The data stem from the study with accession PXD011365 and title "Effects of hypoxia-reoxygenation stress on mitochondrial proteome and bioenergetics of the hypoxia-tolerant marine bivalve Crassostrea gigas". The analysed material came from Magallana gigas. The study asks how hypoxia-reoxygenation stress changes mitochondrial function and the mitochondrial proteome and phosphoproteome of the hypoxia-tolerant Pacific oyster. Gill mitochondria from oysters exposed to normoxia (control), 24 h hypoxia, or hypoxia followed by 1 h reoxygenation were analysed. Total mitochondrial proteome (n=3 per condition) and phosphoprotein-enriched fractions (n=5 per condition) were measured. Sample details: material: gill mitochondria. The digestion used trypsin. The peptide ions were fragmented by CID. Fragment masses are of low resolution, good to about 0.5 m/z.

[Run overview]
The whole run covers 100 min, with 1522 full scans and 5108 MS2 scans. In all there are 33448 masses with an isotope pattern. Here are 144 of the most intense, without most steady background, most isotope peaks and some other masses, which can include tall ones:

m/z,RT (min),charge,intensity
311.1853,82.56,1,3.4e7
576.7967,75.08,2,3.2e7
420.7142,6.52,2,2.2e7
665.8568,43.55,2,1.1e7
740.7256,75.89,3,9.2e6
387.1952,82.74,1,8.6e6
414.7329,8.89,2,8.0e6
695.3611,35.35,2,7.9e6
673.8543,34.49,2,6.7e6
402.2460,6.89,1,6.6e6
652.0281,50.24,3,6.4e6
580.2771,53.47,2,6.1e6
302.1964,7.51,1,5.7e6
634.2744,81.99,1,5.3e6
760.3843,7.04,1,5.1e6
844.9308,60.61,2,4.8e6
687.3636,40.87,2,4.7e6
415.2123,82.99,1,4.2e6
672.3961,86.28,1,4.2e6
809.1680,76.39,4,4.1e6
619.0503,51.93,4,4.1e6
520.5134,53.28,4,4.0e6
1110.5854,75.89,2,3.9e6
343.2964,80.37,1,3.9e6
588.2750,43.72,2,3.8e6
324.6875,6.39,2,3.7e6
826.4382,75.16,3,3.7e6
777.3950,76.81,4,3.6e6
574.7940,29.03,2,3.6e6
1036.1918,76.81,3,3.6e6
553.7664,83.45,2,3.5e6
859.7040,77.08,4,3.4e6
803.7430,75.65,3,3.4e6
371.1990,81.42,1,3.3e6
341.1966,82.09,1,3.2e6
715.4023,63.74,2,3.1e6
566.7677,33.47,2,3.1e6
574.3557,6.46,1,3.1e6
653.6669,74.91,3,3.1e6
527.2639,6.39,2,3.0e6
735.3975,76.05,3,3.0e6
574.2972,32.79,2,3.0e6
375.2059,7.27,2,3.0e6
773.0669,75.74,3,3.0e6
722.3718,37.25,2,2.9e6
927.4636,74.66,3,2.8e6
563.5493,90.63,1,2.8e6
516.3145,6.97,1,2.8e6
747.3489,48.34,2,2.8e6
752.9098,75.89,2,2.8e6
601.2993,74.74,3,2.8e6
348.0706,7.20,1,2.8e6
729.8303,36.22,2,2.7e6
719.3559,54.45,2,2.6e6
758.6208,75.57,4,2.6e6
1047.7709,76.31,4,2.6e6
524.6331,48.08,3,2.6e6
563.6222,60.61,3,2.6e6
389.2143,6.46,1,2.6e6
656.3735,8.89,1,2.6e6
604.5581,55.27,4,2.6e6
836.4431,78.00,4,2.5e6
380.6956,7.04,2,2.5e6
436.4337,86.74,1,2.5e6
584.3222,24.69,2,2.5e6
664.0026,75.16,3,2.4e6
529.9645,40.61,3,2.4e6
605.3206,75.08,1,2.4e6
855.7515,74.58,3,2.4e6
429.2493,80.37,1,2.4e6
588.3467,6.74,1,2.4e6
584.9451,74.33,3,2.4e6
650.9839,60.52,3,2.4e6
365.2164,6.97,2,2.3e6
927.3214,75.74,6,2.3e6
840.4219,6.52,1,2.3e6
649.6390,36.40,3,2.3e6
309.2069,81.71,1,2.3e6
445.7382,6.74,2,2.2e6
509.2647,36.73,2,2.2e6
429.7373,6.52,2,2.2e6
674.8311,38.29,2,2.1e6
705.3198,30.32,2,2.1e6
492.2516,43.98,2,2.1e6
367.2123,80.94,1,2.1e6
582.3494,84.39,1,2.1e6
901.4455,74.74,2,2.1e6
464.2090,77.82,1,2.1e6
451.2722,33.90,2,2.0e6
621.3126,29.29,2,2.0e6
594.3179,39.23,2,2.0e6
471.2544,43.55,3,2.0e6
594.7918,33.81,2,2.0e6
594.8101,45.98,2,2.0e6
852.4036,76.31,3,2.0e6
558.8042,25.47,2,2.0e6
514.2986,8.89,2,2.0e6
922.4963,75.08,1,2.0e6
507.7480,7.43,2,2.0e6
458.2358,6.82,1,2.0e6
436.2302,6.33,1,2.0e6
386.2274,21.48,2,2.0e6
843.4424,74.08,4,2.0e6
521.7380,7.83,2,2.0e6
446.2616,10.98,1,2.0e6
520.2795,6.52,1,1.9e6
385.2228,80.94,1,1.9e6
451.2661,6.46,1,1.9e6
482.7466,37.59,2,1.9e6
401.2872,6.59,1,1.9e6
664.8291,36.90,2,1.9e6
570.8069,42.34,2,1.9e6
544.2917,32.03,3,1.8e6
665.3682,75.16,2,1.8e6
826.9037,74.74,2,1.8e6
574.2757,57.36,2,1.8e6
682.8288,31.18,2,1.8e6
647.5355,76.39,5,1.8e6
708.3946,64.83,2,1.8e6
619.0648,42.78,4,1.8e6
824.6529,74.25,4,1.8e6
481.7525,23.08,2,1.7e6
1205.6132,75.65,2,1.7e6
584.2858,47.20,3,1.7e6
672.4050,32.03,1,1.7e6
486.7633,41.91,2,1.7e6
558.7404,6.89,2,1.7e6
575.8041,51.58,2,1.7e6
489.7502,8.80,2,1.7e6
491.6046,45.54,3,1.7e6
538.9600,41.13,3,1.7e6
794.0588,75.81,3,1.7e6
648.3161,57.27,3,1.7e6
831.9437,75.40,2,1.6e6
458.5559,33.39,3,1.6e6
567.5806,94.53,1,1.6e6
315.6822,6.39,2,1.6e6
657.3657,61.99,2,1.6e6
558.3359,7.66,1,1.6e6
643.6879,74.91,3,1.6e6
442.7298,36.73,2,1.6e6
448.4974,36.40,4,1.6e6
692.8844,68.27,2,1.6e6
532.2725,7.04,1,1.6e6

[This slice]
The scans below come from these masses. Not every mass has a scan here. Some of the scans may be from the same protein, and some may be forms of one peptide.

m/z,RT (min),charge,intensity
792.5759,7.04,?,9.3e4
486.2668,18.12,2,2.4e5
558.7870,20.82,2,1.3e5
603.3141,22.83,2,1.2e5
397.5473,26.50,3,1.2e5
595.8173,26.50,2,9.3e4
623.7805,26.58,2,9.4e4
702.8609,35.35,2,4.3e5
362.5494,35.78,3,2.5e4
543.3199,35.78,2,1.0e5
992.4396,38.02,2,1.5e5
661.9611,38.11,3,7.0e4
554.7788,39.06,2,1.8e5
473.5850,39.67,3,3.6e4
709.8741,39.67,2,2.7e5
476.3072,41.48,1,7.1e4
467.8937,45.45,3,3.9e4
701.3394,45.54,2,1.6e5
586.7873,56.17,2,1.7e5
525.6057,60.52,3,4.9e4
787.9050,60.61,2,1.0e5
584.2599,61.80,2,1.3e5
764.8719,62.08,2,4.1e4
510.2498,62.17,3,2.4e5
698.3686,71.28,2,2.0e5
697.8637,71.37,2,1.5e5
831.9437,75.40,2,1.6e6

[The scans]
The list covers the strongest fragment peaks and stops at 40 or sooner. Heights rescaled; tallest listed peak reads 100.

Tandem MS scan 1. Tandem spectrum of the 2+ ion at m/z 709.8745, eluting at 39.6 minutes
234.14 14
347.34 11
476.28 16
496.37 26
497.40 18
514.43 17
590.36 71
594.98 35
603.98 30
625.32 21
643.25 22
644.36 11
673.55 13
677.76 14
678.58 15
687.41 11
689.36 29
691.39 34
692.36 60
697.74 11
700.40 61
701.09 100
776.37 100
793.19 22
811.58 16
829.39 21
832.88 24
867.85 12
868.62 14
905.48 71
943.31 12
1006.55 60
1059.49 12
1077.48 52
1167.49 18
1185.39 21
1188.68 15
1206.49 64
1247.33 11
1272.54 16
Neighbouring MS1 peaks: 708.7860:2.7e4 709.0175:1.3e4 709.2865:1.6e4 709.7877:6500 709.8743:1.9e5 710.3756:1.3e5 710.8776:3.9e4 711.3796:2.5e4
Call: LVEATESVNELSK
Probability: 99%
From: Dynein heavy chain 5, axonemal (CGI_10010994, K1QHI6, Magallana gigas)
Fragment ions:
  776.37 y(7)
  701.09 prec-H2O 2+
  590.36 y(5)
  905.48 y(8)
  1206.49 y(11)
  1006.55 y(9)
  1077.48 y(10)
  594.98 y(11)-H2O 2+
  603.98 y(11) 2+
  689.36 y(6)
  496.37 b(5)-H2O
  643.25 b(6)
  1185.39 b(11)
  625.32 b(6)-H2O
  829.39 b(8)
  1167.49 b(11)-H2O
  514.43 b(5)
  1272.54 b(12)
  476.28 y(4)
  234.14 y(2)
  943.31 b(9)
  1059.49 y(10)-H2O
  347.34 y(3)
  644.36 b(6) 13C

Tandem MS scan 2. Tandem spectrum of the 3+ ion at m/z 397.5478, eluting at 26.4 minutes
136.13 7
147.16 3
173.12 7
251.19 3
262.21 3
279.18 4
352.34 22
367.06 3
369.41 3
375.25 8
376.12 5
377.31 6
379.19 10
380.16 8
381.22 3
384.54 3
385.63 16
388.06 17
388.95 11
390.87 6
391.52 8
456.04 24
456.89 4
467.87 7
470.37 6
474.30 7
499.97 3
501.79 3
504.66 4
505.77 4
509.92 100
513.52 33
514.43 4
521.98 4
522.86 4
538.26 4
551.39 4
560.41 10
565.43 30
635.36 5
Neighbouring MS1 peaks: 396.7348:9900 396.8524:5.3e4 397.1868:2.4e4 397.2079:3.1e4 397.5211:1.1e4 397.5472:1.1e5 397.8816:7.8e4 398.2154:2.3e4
Call: ATAEDVSEKLK
Probability: 99%
From: Dynein heavy chain 5, axonemal (CGI_10010994, K1QHI6, Magallana gigas)
Fragment ions:
  509.92 y(9) 2+
  352.34 y(6) 2+
  388.06 y(3)
  560.41 y(10) 2+
  474.30 y(8) 2+
  173.12 b(2)
  522.86 b(10) 2+
  147.16 y(1)

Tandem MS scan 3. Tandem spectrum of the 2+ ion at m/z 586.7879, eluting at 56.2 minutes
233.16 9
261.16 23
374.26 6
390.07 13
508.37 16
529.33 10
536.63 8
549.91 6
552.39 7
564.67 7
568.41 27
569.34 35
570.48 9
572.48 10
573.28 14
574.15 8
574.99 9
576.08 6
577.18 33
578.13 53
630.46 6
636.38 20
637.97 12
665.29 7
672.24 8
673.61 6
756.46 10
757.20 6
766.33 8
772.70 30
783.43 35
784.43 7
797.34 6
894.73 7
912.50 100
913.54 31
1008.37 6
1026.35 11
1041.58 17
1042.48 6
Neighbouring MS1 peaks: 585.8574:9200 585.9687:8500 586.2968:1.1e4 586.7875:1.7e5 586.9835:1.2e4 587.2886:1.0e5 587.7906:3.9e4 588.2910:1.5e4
Call: MEEFQTFIK
Probability: 99%
From: Dynein heavy chain 5, axonemal (CGI_10010994, K1QHI6, Magallana gigas)
Fragment ions:
  912.50 y(7)
  578.13 prec-H2O 2+
  783.43 y(6)
  913.54 y(7) 13C
  261.16 b(2)
  636.38 y(5)
  1041.58 y(8)
  508.37 y(4)
  390.07 b(3)
  1026.35 b(8)
  233.16 a(2)
  766.33 b(6)
  784.43 y(6) 13C
  665.29 b(5)
  1042.48 y(8) 13C
  1008.37 b(8)-H2O

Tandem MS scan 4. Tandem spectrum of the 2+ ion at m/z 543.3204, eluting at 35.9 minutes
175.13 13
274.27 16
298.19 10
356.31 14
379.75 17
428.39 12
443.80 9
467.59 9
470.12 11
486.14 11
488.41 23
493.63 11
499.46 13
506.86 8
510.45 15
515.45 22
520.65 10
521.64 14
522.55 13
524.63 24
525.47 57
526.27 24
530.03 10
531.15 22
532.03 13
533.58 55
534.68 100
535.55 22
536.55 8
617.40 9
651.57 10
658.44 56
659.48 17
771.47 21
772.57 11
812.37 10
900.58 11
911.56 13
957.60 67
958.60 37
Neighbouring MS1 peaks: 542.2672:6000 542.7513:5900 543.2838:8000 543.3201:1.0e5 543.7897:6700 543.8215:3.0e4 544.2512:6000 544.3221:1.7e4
Call: KGEIGILAER
Probability: 99%
From: Dynein heavy chain 5, axonemal (CGI_10010994, K1QHI6, Magallana gigas)
Fragment ions:
  534.68 prec-H2O 2+
  957.60 y(9)
  658.44 y(6)
  958.60 y(9) 13C
  488.41 y(4)
  771.47 y(7)
  659.48 y(6) 13C
  356.31 b(7) 2+
  911.56 b(9)
  175.13 y(1)
  428.39 b(4)
  900.58 y(8)
  772.57 y(7) 13C
  298.19 b(3)-NH3

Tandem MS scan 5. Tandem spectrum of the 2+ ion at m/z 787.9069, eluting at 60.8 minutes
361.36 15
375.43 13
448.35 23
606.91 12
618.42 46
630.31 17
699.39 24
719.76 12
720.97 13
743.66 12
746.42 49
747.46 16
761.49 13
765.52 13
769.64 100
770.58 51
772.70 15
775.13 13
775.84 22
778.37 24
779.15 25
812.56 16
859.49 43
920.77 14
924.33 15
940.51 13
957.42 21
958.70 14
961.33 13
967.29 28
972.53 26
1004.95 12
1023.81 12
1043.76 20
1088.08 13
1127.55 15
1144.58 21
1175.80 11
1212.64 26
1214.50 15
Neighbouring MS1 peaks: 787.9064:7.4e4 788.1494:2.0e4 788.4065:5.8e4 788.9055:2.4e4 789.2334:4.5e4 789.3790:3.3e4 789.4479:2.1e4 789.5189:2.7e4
Call: MNNATALIQGLSGER
Probability: 99%
From: Dynein heavy chain 5, axonemal (CGI_10010994, K1QHI6, Magallana gigas)
Fragment ions:
  746.42 y(7)
  618.42 y(6)
  859.49 y(8)
  972.53 y(9)
  779.15 prec-H2O 2+
  699.39 b(7)-NH3
  448.35 y(4)
  1144.58 y(11)
  957.42 b(9)
  1043.76 y(10)
  812.56 b(8)-NH3
  747.46 y(7) 13C
  361.36 y(3)
  1127.55 b(11)
  1214.50 b(12)
  940.51 b(9)-NH3

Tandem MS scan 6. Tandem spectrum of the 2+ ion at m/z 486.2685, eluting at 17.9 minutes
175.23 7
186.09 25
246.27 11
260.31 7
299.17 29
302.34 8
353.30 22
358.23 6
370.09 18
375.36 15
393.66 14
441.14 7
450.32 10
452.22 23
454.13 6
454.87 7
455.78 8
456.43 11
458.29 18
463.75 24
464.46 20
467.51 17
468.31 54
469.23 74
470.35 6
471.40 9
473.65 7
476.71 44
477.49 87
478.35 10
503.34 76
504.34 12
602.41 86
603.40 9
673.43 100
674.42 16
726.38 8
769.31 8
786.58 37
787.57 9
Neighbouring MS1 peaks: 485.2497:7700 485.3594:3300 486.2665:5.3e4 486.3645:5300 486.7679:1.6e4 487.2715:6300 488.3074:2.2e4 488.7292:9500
Call: ANLAVQEAR
Probability: 99%
From: Dynein heavy chain 5, axonemal (CGI_10010994, K1QHI6, Magallana gigas)
Fragment ions:
  673.43 y(6)
  477.49 prec-H2O 2+
  602.41 y(5)
  503.34 y(4)
  469.23 b(5)
  786.58 y(7)
  299.17 b(3)
  186.09 b(2)
  452.22 b(5)-NH3
  353.30 b(4)-NH3
  370.09 b(4)
  674.42 y(6) 13C
  375.36 y(3)
  504.34 y(4) 13C
  246.27 y(2)
  787.57 y(7) 13C
  603.40 y(5) 13C
  726.38 b(7)
  175.23 y(1)
  470.35 b(5) 13C
  358.23 y(3)-NH3

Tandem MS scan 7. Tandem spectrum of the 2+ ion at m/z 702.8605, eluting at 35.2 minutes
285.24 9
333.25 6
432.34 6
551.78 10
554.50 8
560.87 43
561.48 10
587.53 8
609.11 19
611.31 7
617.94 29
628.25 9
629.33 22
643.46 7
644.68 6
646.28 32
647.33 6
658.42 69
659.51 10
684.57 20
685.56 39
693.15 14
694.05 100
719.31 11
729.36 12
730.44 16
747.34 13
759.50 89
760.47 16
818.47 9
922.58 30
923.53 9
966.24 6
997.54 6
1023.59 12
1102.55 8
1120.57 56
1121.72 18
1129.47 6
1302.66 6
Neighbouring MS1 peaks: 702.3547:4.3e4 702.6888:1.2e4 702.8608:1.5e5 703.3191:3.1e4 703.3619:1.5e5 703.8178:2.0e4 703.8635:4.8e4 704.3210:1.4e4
Call: LGNPTYTPEVSAR
Probability: 99%
From: Dynein heavy chain 5, axonemal (CGI_10010994, K1QHI6, Magallana gigas)
Fragment ions:
  694.05 prec-H2O 2+
  759.50 y(7)
  658.42 y(6)
  1120.57 y(10)
  560.87 y(10) 2+
  646.28 b(6) or y(12) 2+
  922.58 y(8)
  617.94 y(11) 2+
  629.33 b(6)-NH3
  609.11 y(11)-H2O 2+
  1121.72 y(10) 13C
  760.47 y(7) 13C
  730.44 b(7)-NH3
  747.34 b(7)
  729.36 b(7)-H2O
  1023.59 y(9)
  561.48 y(5)
  659.51 y(6) 13C
  628.25 b(6)-H2O
  923.53 y(8) 13C
  285.24 b(3)
  1102.55 y(10)-H2O
  333.25 y(3)
  432.34 y(4)

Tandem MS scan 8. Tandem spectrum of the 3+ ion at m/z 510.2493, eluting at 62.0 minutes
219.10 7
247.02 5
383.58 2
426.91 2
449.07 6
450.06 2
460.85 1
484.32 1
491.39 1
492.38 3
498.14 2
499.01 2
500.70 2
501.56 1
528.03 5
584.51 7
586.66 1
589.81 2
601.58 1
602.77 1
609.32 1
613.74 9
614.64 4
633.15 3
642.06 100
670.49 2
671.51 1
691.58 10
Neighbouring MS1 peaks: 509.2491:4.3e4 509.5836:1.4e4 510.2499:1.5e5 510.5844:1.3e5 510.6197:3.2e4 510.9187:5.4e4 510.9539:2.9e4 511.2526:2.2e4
Call: FVDISDKDWFEK
Probability: 99%
From: Dynein heavy chain 5, axonemal (CGI_10010994, K1QHI6, Magallana gigas)
Fragment ions:
  642.06 y(10) 2+
  691.58 y(11) 2+
  219.10 a(2)
  584.51 y(9) 2+
  528.03 y(8) 2+
  247.02 b(2)

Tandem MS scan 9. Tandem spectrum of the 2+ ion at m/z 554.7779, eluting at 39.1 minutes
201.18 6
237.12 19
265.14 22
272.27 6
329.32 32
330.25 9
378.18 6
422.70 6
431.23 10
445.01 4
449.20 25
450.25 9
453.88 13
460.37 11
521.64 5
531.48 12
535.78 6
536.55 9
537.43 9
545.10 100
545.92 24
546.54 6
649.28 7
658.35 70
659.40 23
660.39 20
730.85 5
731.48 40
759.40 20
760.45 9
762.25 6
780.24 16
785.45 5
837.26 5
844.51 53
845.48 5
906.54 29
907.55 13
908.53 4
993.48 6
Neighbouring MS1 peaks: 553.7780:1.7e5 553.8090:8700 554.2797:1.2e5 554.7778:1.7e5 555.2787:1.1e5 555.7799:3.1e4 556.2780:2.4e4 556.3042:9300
Call: TYIAEAMGPR
Probability: 99%
From: Dynein heavy chain 5, axonemal (CGI_10010994, K1QHI6, Magallana gigas)
Fragment ions:
  844.51 y(8)
  731.48 y(7)
  329.32 y(3)
  906.54 a(9)
  449.20 b(4)
  265.14 b(2)
  237.12 a(2)
  780.24 b(7)
  531.48 y(5)
  460.37 y(4)
  431.23 b(4)-H2O
  450.25 b(4) 13C
  649.28 b(6)
  272.27 y(2)
  762.25 b(7)-H2O
  378.18 b(3)
  422.70 y(8) 2+
  845.48 y(8) 13C
  837.26 b(8)

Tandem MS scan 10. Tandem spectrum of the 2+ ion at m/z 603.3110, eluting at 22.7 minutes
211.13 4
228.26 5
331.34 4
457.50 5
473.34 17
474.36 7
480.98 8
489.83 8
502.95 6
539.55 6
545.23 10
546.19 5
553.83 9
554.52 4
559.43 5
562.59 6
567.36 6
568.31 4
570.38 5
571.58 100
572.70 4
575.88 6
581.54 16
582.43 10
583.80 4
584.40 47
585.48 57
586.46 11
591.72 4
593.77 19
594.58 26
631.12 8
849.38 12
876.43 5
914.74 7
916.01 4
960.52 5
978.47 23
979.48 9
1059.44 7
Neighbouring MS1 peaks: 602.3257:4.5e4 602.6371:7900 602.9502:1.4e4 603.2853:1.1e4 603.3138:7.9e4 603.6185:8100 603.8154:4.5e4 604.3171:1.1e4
Call: unidentified

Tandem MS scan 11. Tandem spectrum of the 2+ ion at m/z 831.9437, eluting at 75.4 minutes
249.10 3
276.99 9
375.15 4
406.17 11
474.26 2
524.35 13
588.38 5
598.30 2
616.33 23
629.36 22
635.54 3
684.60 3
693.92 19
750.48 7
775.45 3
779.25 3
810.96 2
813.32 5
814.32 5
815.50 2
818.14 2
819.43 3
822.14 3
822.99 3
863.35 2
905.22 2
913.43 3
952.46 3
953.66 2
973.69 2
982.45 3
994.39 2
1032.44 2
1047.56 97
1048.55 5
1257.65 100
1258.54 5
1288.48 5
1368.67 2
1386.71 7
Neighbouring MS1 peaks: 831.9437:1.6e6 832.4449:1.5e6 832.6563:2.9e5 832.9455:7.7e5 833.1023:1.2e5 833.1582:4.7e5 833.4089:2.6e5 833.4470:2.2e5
Call: IYEPIPSLDFLAER
Probability: 99%
From: Dynein heavy chain 5, axonemal (CGI_10010994, K1QHI6, Magallana gigas)
Fragment ions:
  1257.65 y(11)
  1047.56 y(9)
  616.33 b(5)
  629.36 y(11) 2+
  693.92 y(12) 2+
  524.35 y(9) 2+
  406.17 b(3)
  276.99 b(2)
  1386.71 y(12)
  750.48 y(6)
  1048.55 y(9) 13C
  1258.54 y(11) 13C
  588.38 a(5)
  375.15 y(3)
  249.10 a(2)
  913.43 b(8)
  775.45 y(13) 2+
  863.35 y(7)
  598.30 b(5)-H2O
  1368.67 y(12)-H2O

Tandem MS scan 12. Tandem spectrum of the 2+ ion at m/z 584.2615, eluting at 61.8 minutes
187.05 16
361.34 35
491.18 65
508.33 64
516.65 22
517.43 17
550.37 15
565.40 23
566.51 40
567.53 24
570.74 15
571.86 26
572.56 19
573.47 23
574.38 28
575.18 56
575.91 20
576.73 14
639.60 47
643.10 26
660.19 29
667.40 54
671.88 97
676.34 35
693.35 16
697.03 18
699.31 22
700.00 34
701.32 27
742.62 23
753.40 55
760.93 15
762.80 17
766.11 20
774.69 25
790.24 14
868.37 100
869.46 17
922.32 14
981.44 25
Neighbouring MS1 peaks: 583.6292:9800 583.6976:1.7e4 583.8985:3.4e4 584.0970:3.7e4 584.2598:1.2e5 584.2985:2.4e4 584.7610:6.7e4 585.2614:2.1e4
Call: DALDNMFDAR
Probability: 99%
From: Dynein heavy chain 5, axonemal (CGI_10010994, K1QHI6, Magallana gigas)
Fragment ions:
  868.37 y(7)
  491.18 y(8) 2+ or y(4)-NH3
  508.33 y(4)
  575.18 prec-H2O 2+
  753.40 y(6)
  639.60 y(5)
  361.34 y(3)
  660.19 b(6)
  981.44 y(8)
  869.46 y(7) 13C
  187.05 b(2)
  790.24 b(7)-NH3
  922.32 b(8)

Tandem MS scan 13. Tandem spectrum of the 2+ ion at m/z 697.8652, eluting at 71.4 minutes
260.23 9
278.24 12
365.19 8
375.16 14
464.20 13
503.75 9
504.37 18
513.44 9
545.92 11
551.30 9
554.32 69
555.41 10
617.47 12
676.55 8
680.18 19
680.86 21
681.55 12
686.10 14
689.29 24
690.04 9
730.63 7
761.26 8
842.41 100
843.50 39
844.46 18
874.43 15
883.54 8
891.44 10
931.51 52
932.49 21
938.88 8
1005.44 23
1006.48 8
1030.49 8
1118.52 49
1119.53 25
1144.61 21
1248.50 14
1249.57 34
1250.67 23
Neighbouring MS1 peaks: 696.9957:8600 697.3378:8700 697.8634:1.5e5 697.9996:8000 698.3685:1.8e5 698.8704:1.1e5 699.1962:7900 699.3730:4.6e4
Call: SYNVSNLLEDLK
Probability: 99%
From: Dynein heavy chain 5, axonemal (CGI_10010994, K1QHI6, Magallana gigas)
Fragment ions:
  931.51 y(8)
  1118.52 b(10)-NH3
  1119.53 b(10)-NH3 13C
  1144.61 y(10)
  932.49 y(8) 13C
  504.37 y(4)
  844.46 y(7)
  874.43 b(8)-NH3
  375.16 y(3)
  1248.50 b(11)
  464.20 b(4)
  617.47 y(5)
  891.44 b(8)
  551.30 b(5)
  260.23 y(2)
  761.26 b(7)-NH3
  1030.49 y(9)
  365.19 b(3)

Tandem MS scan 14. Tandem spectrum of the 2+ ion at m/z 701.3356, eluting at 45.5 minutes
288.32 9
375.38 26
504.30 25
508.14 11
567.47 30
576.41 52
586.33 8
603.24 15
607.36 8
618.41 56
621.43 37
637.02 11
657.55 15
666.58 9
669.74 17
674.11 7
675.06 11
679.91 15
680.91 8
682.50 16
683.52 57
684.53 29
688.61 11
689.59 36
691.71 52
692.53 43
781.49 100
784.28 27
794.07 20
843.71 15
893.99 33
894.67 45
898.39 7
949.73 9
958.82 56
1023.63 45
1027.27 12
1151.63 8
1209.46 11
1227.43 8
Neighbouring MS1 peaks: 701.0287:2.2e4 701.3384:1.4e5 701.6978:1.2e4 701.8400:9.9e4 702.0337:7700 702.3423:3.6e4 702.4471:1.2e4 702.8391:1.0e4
Call: SYQELYNESIR
Probability: 99%
From: Dynein heavy chain 5, axonemal (CGI_10010994, K1QHI6, Magallana gigas)
Fragment ions:
  781.49 y(6)
  618.41 y(5)
  576.41 y(9) 2+
  894.67 y(7)
  1023.63 y(8)
  621.43 b(5)
  784.28 b(6)
  375.38 y(3)
  504.30 y(4)
  603.24 b(5)-H2O
  508.14 b(4)
  288.32 y(2)
  1151.63 y(9)
  1227.43 b(10)
  898.39 b(7)

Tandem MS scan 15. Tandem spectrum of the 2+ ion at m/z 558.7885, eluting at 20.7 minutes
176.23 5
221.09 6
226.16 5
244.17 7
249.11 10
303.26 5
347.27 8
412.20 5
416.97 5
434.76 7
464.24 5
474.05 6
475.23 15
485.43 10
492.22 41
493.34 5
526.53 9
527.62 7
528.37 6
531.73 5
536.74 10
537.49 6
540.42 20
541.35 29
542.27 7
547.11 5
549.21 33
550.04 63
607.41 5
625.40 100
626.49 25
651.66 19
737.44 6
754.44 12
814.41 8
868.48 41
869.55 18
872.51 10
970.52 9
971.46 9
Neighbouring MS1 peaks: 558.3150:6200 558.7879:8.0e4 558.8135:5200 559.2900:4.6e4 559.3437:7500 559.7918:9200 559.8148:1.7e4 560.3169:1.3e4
Call: FTNEPPQGVK
Probability: 99%
From: Dynein heavy chain 5, axonemal (CGI_10010994, K1QHI6, Magallana gigas)
Fragment ions:
  625.40 y(6)
  550.04 prec-H2O 2+
  492.22 b(4)
  868.48 y(8)
  626.49 y(6) 13C
  869.55 y(8) 13C
  475.23 b(4)-NH3
  754.44 y(7)
  485.43 y(9) 2+
  249.11 b(2)
  970.52 b(9)
  814.41 b(7)
  434.76 y(8) 2+
  528.37 y(5)
  737.44 y(7)-NH3
  221.09 a(2)
  493.34 b(4) 13C
  607.41 y(6)-H2O
  303.26 y(3)
  464.24 a(4)

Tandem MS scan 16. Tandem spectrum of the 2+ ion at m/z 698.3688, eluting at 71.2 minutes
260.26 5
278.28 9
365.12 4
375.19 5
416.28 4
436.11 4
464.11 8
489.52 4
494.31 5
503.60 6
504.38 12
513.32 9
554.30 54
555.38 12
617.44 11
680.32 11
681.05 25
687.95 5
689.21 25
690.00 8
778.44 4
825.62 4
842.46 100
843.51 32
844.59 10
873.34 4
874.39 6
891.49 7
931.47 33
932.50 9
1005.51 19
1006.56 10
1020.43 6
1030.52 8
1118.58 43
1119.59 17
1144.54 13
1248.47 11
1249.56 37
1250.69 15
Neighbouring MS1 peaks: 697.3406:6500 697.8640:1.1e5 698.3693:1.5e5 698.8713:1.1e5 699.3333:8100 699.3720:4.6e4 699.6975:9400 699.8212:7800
Call: SYNVSNLLEDLK isolated at M+1
Probability: 90%
From: Dynein heavy chain 5, axonemal (CGI_10010994, K1QHI6, Magallana gigas)
Fragment ions:
  931.47 y(8)
  1144.54 y(10)
  504.38 y(4)
  617.44 y(5)
  1248.47 b(11)
  932.50 y(8) 13C
  464.11 b(4)
  1030.52 y(9)
  891.49 b(8)
  874.39 b(8)-NH3
  1020.43 b(9)
  375.19 y(3)
  260.26 y(2)
  436.11 a(4)
  778.44 b(7)
  365.12 b(3)
  873.34 b(8)-H2O

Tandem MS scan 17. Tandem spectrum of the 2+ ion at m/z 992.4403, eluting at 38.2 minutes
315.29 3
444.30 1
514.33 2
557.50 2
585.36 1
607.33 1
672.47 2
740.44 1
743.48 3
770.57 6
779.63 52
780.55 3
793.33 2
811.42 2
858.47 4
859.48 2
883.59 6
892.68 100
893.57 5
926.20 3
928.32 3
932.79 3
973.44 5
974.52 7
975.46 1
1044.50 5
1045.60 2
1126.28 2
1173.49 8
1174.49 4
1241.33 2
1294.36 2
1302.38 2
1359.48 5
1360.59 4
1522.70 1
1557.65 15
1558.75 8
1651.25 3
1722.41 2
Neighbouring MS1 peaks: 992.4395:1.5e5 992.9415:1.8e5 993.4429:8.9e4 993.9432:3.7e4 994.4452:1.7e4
Call: EAPEPTGEEADDADLEAPK
Probability: 99%
From: Dynein heavy chain 5, axonemal (CGI_10010994, K1QHI6, Magallana gigas)
Fragment ions:
  892.68 y(17) 2+
  779.63 y(15) 2+
  1557.65 y(15)
  1173.49 y(11)
  1558.75 y(15) 13C
  770.57 y(15)-H2O 2+
  883.59 y(17)-H2O 2+
  973.44 y(9)
  1359.48 y(13)
  1044.50 y(10)
  1360.59 y(13) 13C
  858.47 y(8)
  1174.49 y(11) 13C
  928.32 y(18) 2+
  315.29 y(3)
  743.48 y(7)
  1045.60 y(10) 13C
  811.42 b(8)
  1294.36 b(13)-H2O
  672.47 y(6)
  793.33 b(8)-H2O
  859.48 y(8) 13C
  1522.70 b(15)-H2O
  607.33 b(6)-H2O
  444.30 y(4)

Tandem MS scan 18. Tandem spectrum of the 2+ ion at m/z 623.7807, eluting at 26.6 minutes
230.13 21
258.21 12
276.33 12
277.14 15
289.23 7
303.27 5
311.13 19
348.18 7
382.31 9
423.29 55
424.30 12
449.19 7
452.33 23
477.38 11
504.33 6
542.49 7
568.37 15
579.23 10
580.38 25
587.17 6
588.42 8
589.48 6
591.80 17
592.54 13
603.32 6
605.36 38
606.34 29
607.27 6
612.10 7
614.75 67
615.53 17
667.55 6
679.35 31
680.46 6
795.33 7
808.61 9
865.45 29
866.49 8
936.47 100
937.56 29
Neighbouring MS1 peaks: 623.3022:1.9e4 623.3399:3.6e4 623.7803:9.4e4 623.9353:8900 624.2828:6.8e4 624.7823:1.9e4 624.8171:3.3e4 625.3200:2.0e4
Call: YM[Oxidation]AGEVQYGGR
Probability: 99%
From: Dynein heavy chain 5, axonemal (CGI_10010994, K1QHI6, Magallana gigas)
Fragment ions:
  936.47 y(9)
  614.75 prec-H2O 2+
  679.35 y(6)
  937.56 y(9) 13C
  865.45 y(8)
  580.38 y(5)
  452.33 y(4)
  311.13 b(2)
  568.37 b(5)
  808.61 y(7)
  382.31 b(3)
  866.49 y(8) 13C
  542.49 y(10) 2+
  289.23 y(3)
  795.33 b(7)
  680.46 y(6) 13C
  667.55 b(6)

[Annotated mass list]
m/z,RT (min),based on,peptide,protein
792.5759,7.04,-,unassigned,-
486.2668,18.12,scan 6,ANLAVQEAR,"Dynein heavy chain 5, axonemal (K1QHI6)"
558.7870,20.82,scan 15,FTNEPPQGVK,"Dynein heavy chain 5, axonemal (K1QHI6)"
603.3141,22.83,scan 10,unassigned,-
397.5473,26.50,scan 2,ATAEDVSEKLK,"Dynein heavy chain 5, axonemal (K1QHI6)"
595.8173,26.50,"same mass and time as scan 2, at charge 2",ATAEDVSEKLK,"Dynein heavy chain 5, axonemal (K1QHI6)"
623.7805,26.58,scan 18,YM[Oxidation]AGEVQYGGR,"Dynein heavy chain 5, axonemal (K1QHI6)"
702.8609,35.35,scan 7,LGNPTYTPEVSAR,"Dynein heavy chain 5, axonemal (K1QHI6)"
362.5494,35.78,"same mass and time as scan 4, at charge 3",KGEIGILAER,"Dynein heavy chain 5, axonemal (K1QHI6)"
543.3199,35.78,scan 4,KGEIGILAER,"Dynein heavy chain 5, axonemal (K1QHI6)"
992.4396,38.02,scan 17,EAPEPTGEEADDADLEAPK,"Dynein heavy chain 5, axonemal (K1QHI6)"
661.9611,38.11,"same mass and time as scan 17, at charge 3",EAPEPTGEEADDADLEAPK,"Dynein heavy chain 5, axonemal (K1QHI6)"
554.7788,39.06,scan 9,TYIAEAMGPR,"Dynein heavy chain 5, axonemal (K1QHI6)"
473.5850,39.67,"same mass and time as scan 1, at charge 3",LVEATESVNELSK,"Dynein heavy chain 5, axonemal (K1QHI6)"
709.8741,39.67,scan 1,LVEATESVNELSK,"Dynein heavy chain 5, axonemal (K1QHI6)"
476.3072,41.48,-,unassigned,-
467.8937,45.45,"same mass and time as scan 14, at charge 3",SYQELYNESIR,"Dynein heavy chain 5, axonemal (K1QHI6)"
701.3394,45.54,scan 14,SYQELYNESIR,"Dynein heavy chain 5, axonemal (K1QHI6)"
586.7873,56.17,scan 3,MEEFQTFIK,"Dynein heavy chain 5, axonemal (K1QHI6)"
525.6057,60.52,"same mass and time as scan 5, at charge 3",MNNATALIQGLSGER,"Dynein heavy chain 5, axonemal (K1QHI6)"
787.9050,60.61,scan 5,MNNATALIQGLSGER,"Dynein heavy chain 5, axonemal (K1QHI6)"
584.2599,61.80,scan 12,DALDNMFDAR,"Dynein heavy chain 5, axonemal (K1QHI6)"
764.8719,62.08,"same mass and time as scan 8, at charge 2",FVDISDKDWFEK,"Dynein heavy chain 5, axonemal (K1QHI6)"
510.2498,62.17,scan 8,FVDISDKDWFEK,"Dynein heavy chain 5, axonemal (K1QHI6)"
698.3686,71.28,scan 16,SYNVSNLLEDLK isolated at M+1,"Dynein heavy chain 5, axonemal (K1QHI6)"
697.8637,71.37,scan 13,SYNVSNLLEDLK,"Dynein heavy chain 5, axonemal (K1QHI6)"
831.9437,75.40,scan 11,IYEPIPSLDFLAER,"Dynein heavy chain 5, axonemal (K1QHI6)"

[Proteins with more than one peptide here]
- Scans 1, 2, 3, 4, 5, 6, 7, 8, 9, 11, 12, 13, 14, 15, 16, 17 and 18: 16 peptides of Dynein heavy chain 5, axonemal (CGI_10010994, K1QHI6, Magallana gigas). These scans cover residues 2802-2813, 2843-2875, 2878-2888, 2947-2958, 3155-3164, 3172-3184, 3390-3398, 3448-3462, 3543-3555, 3635-3645, 3757-3765, 3859-3868, 3994-4003, 4089-4099 and 4275-4284 of its 4471 residues.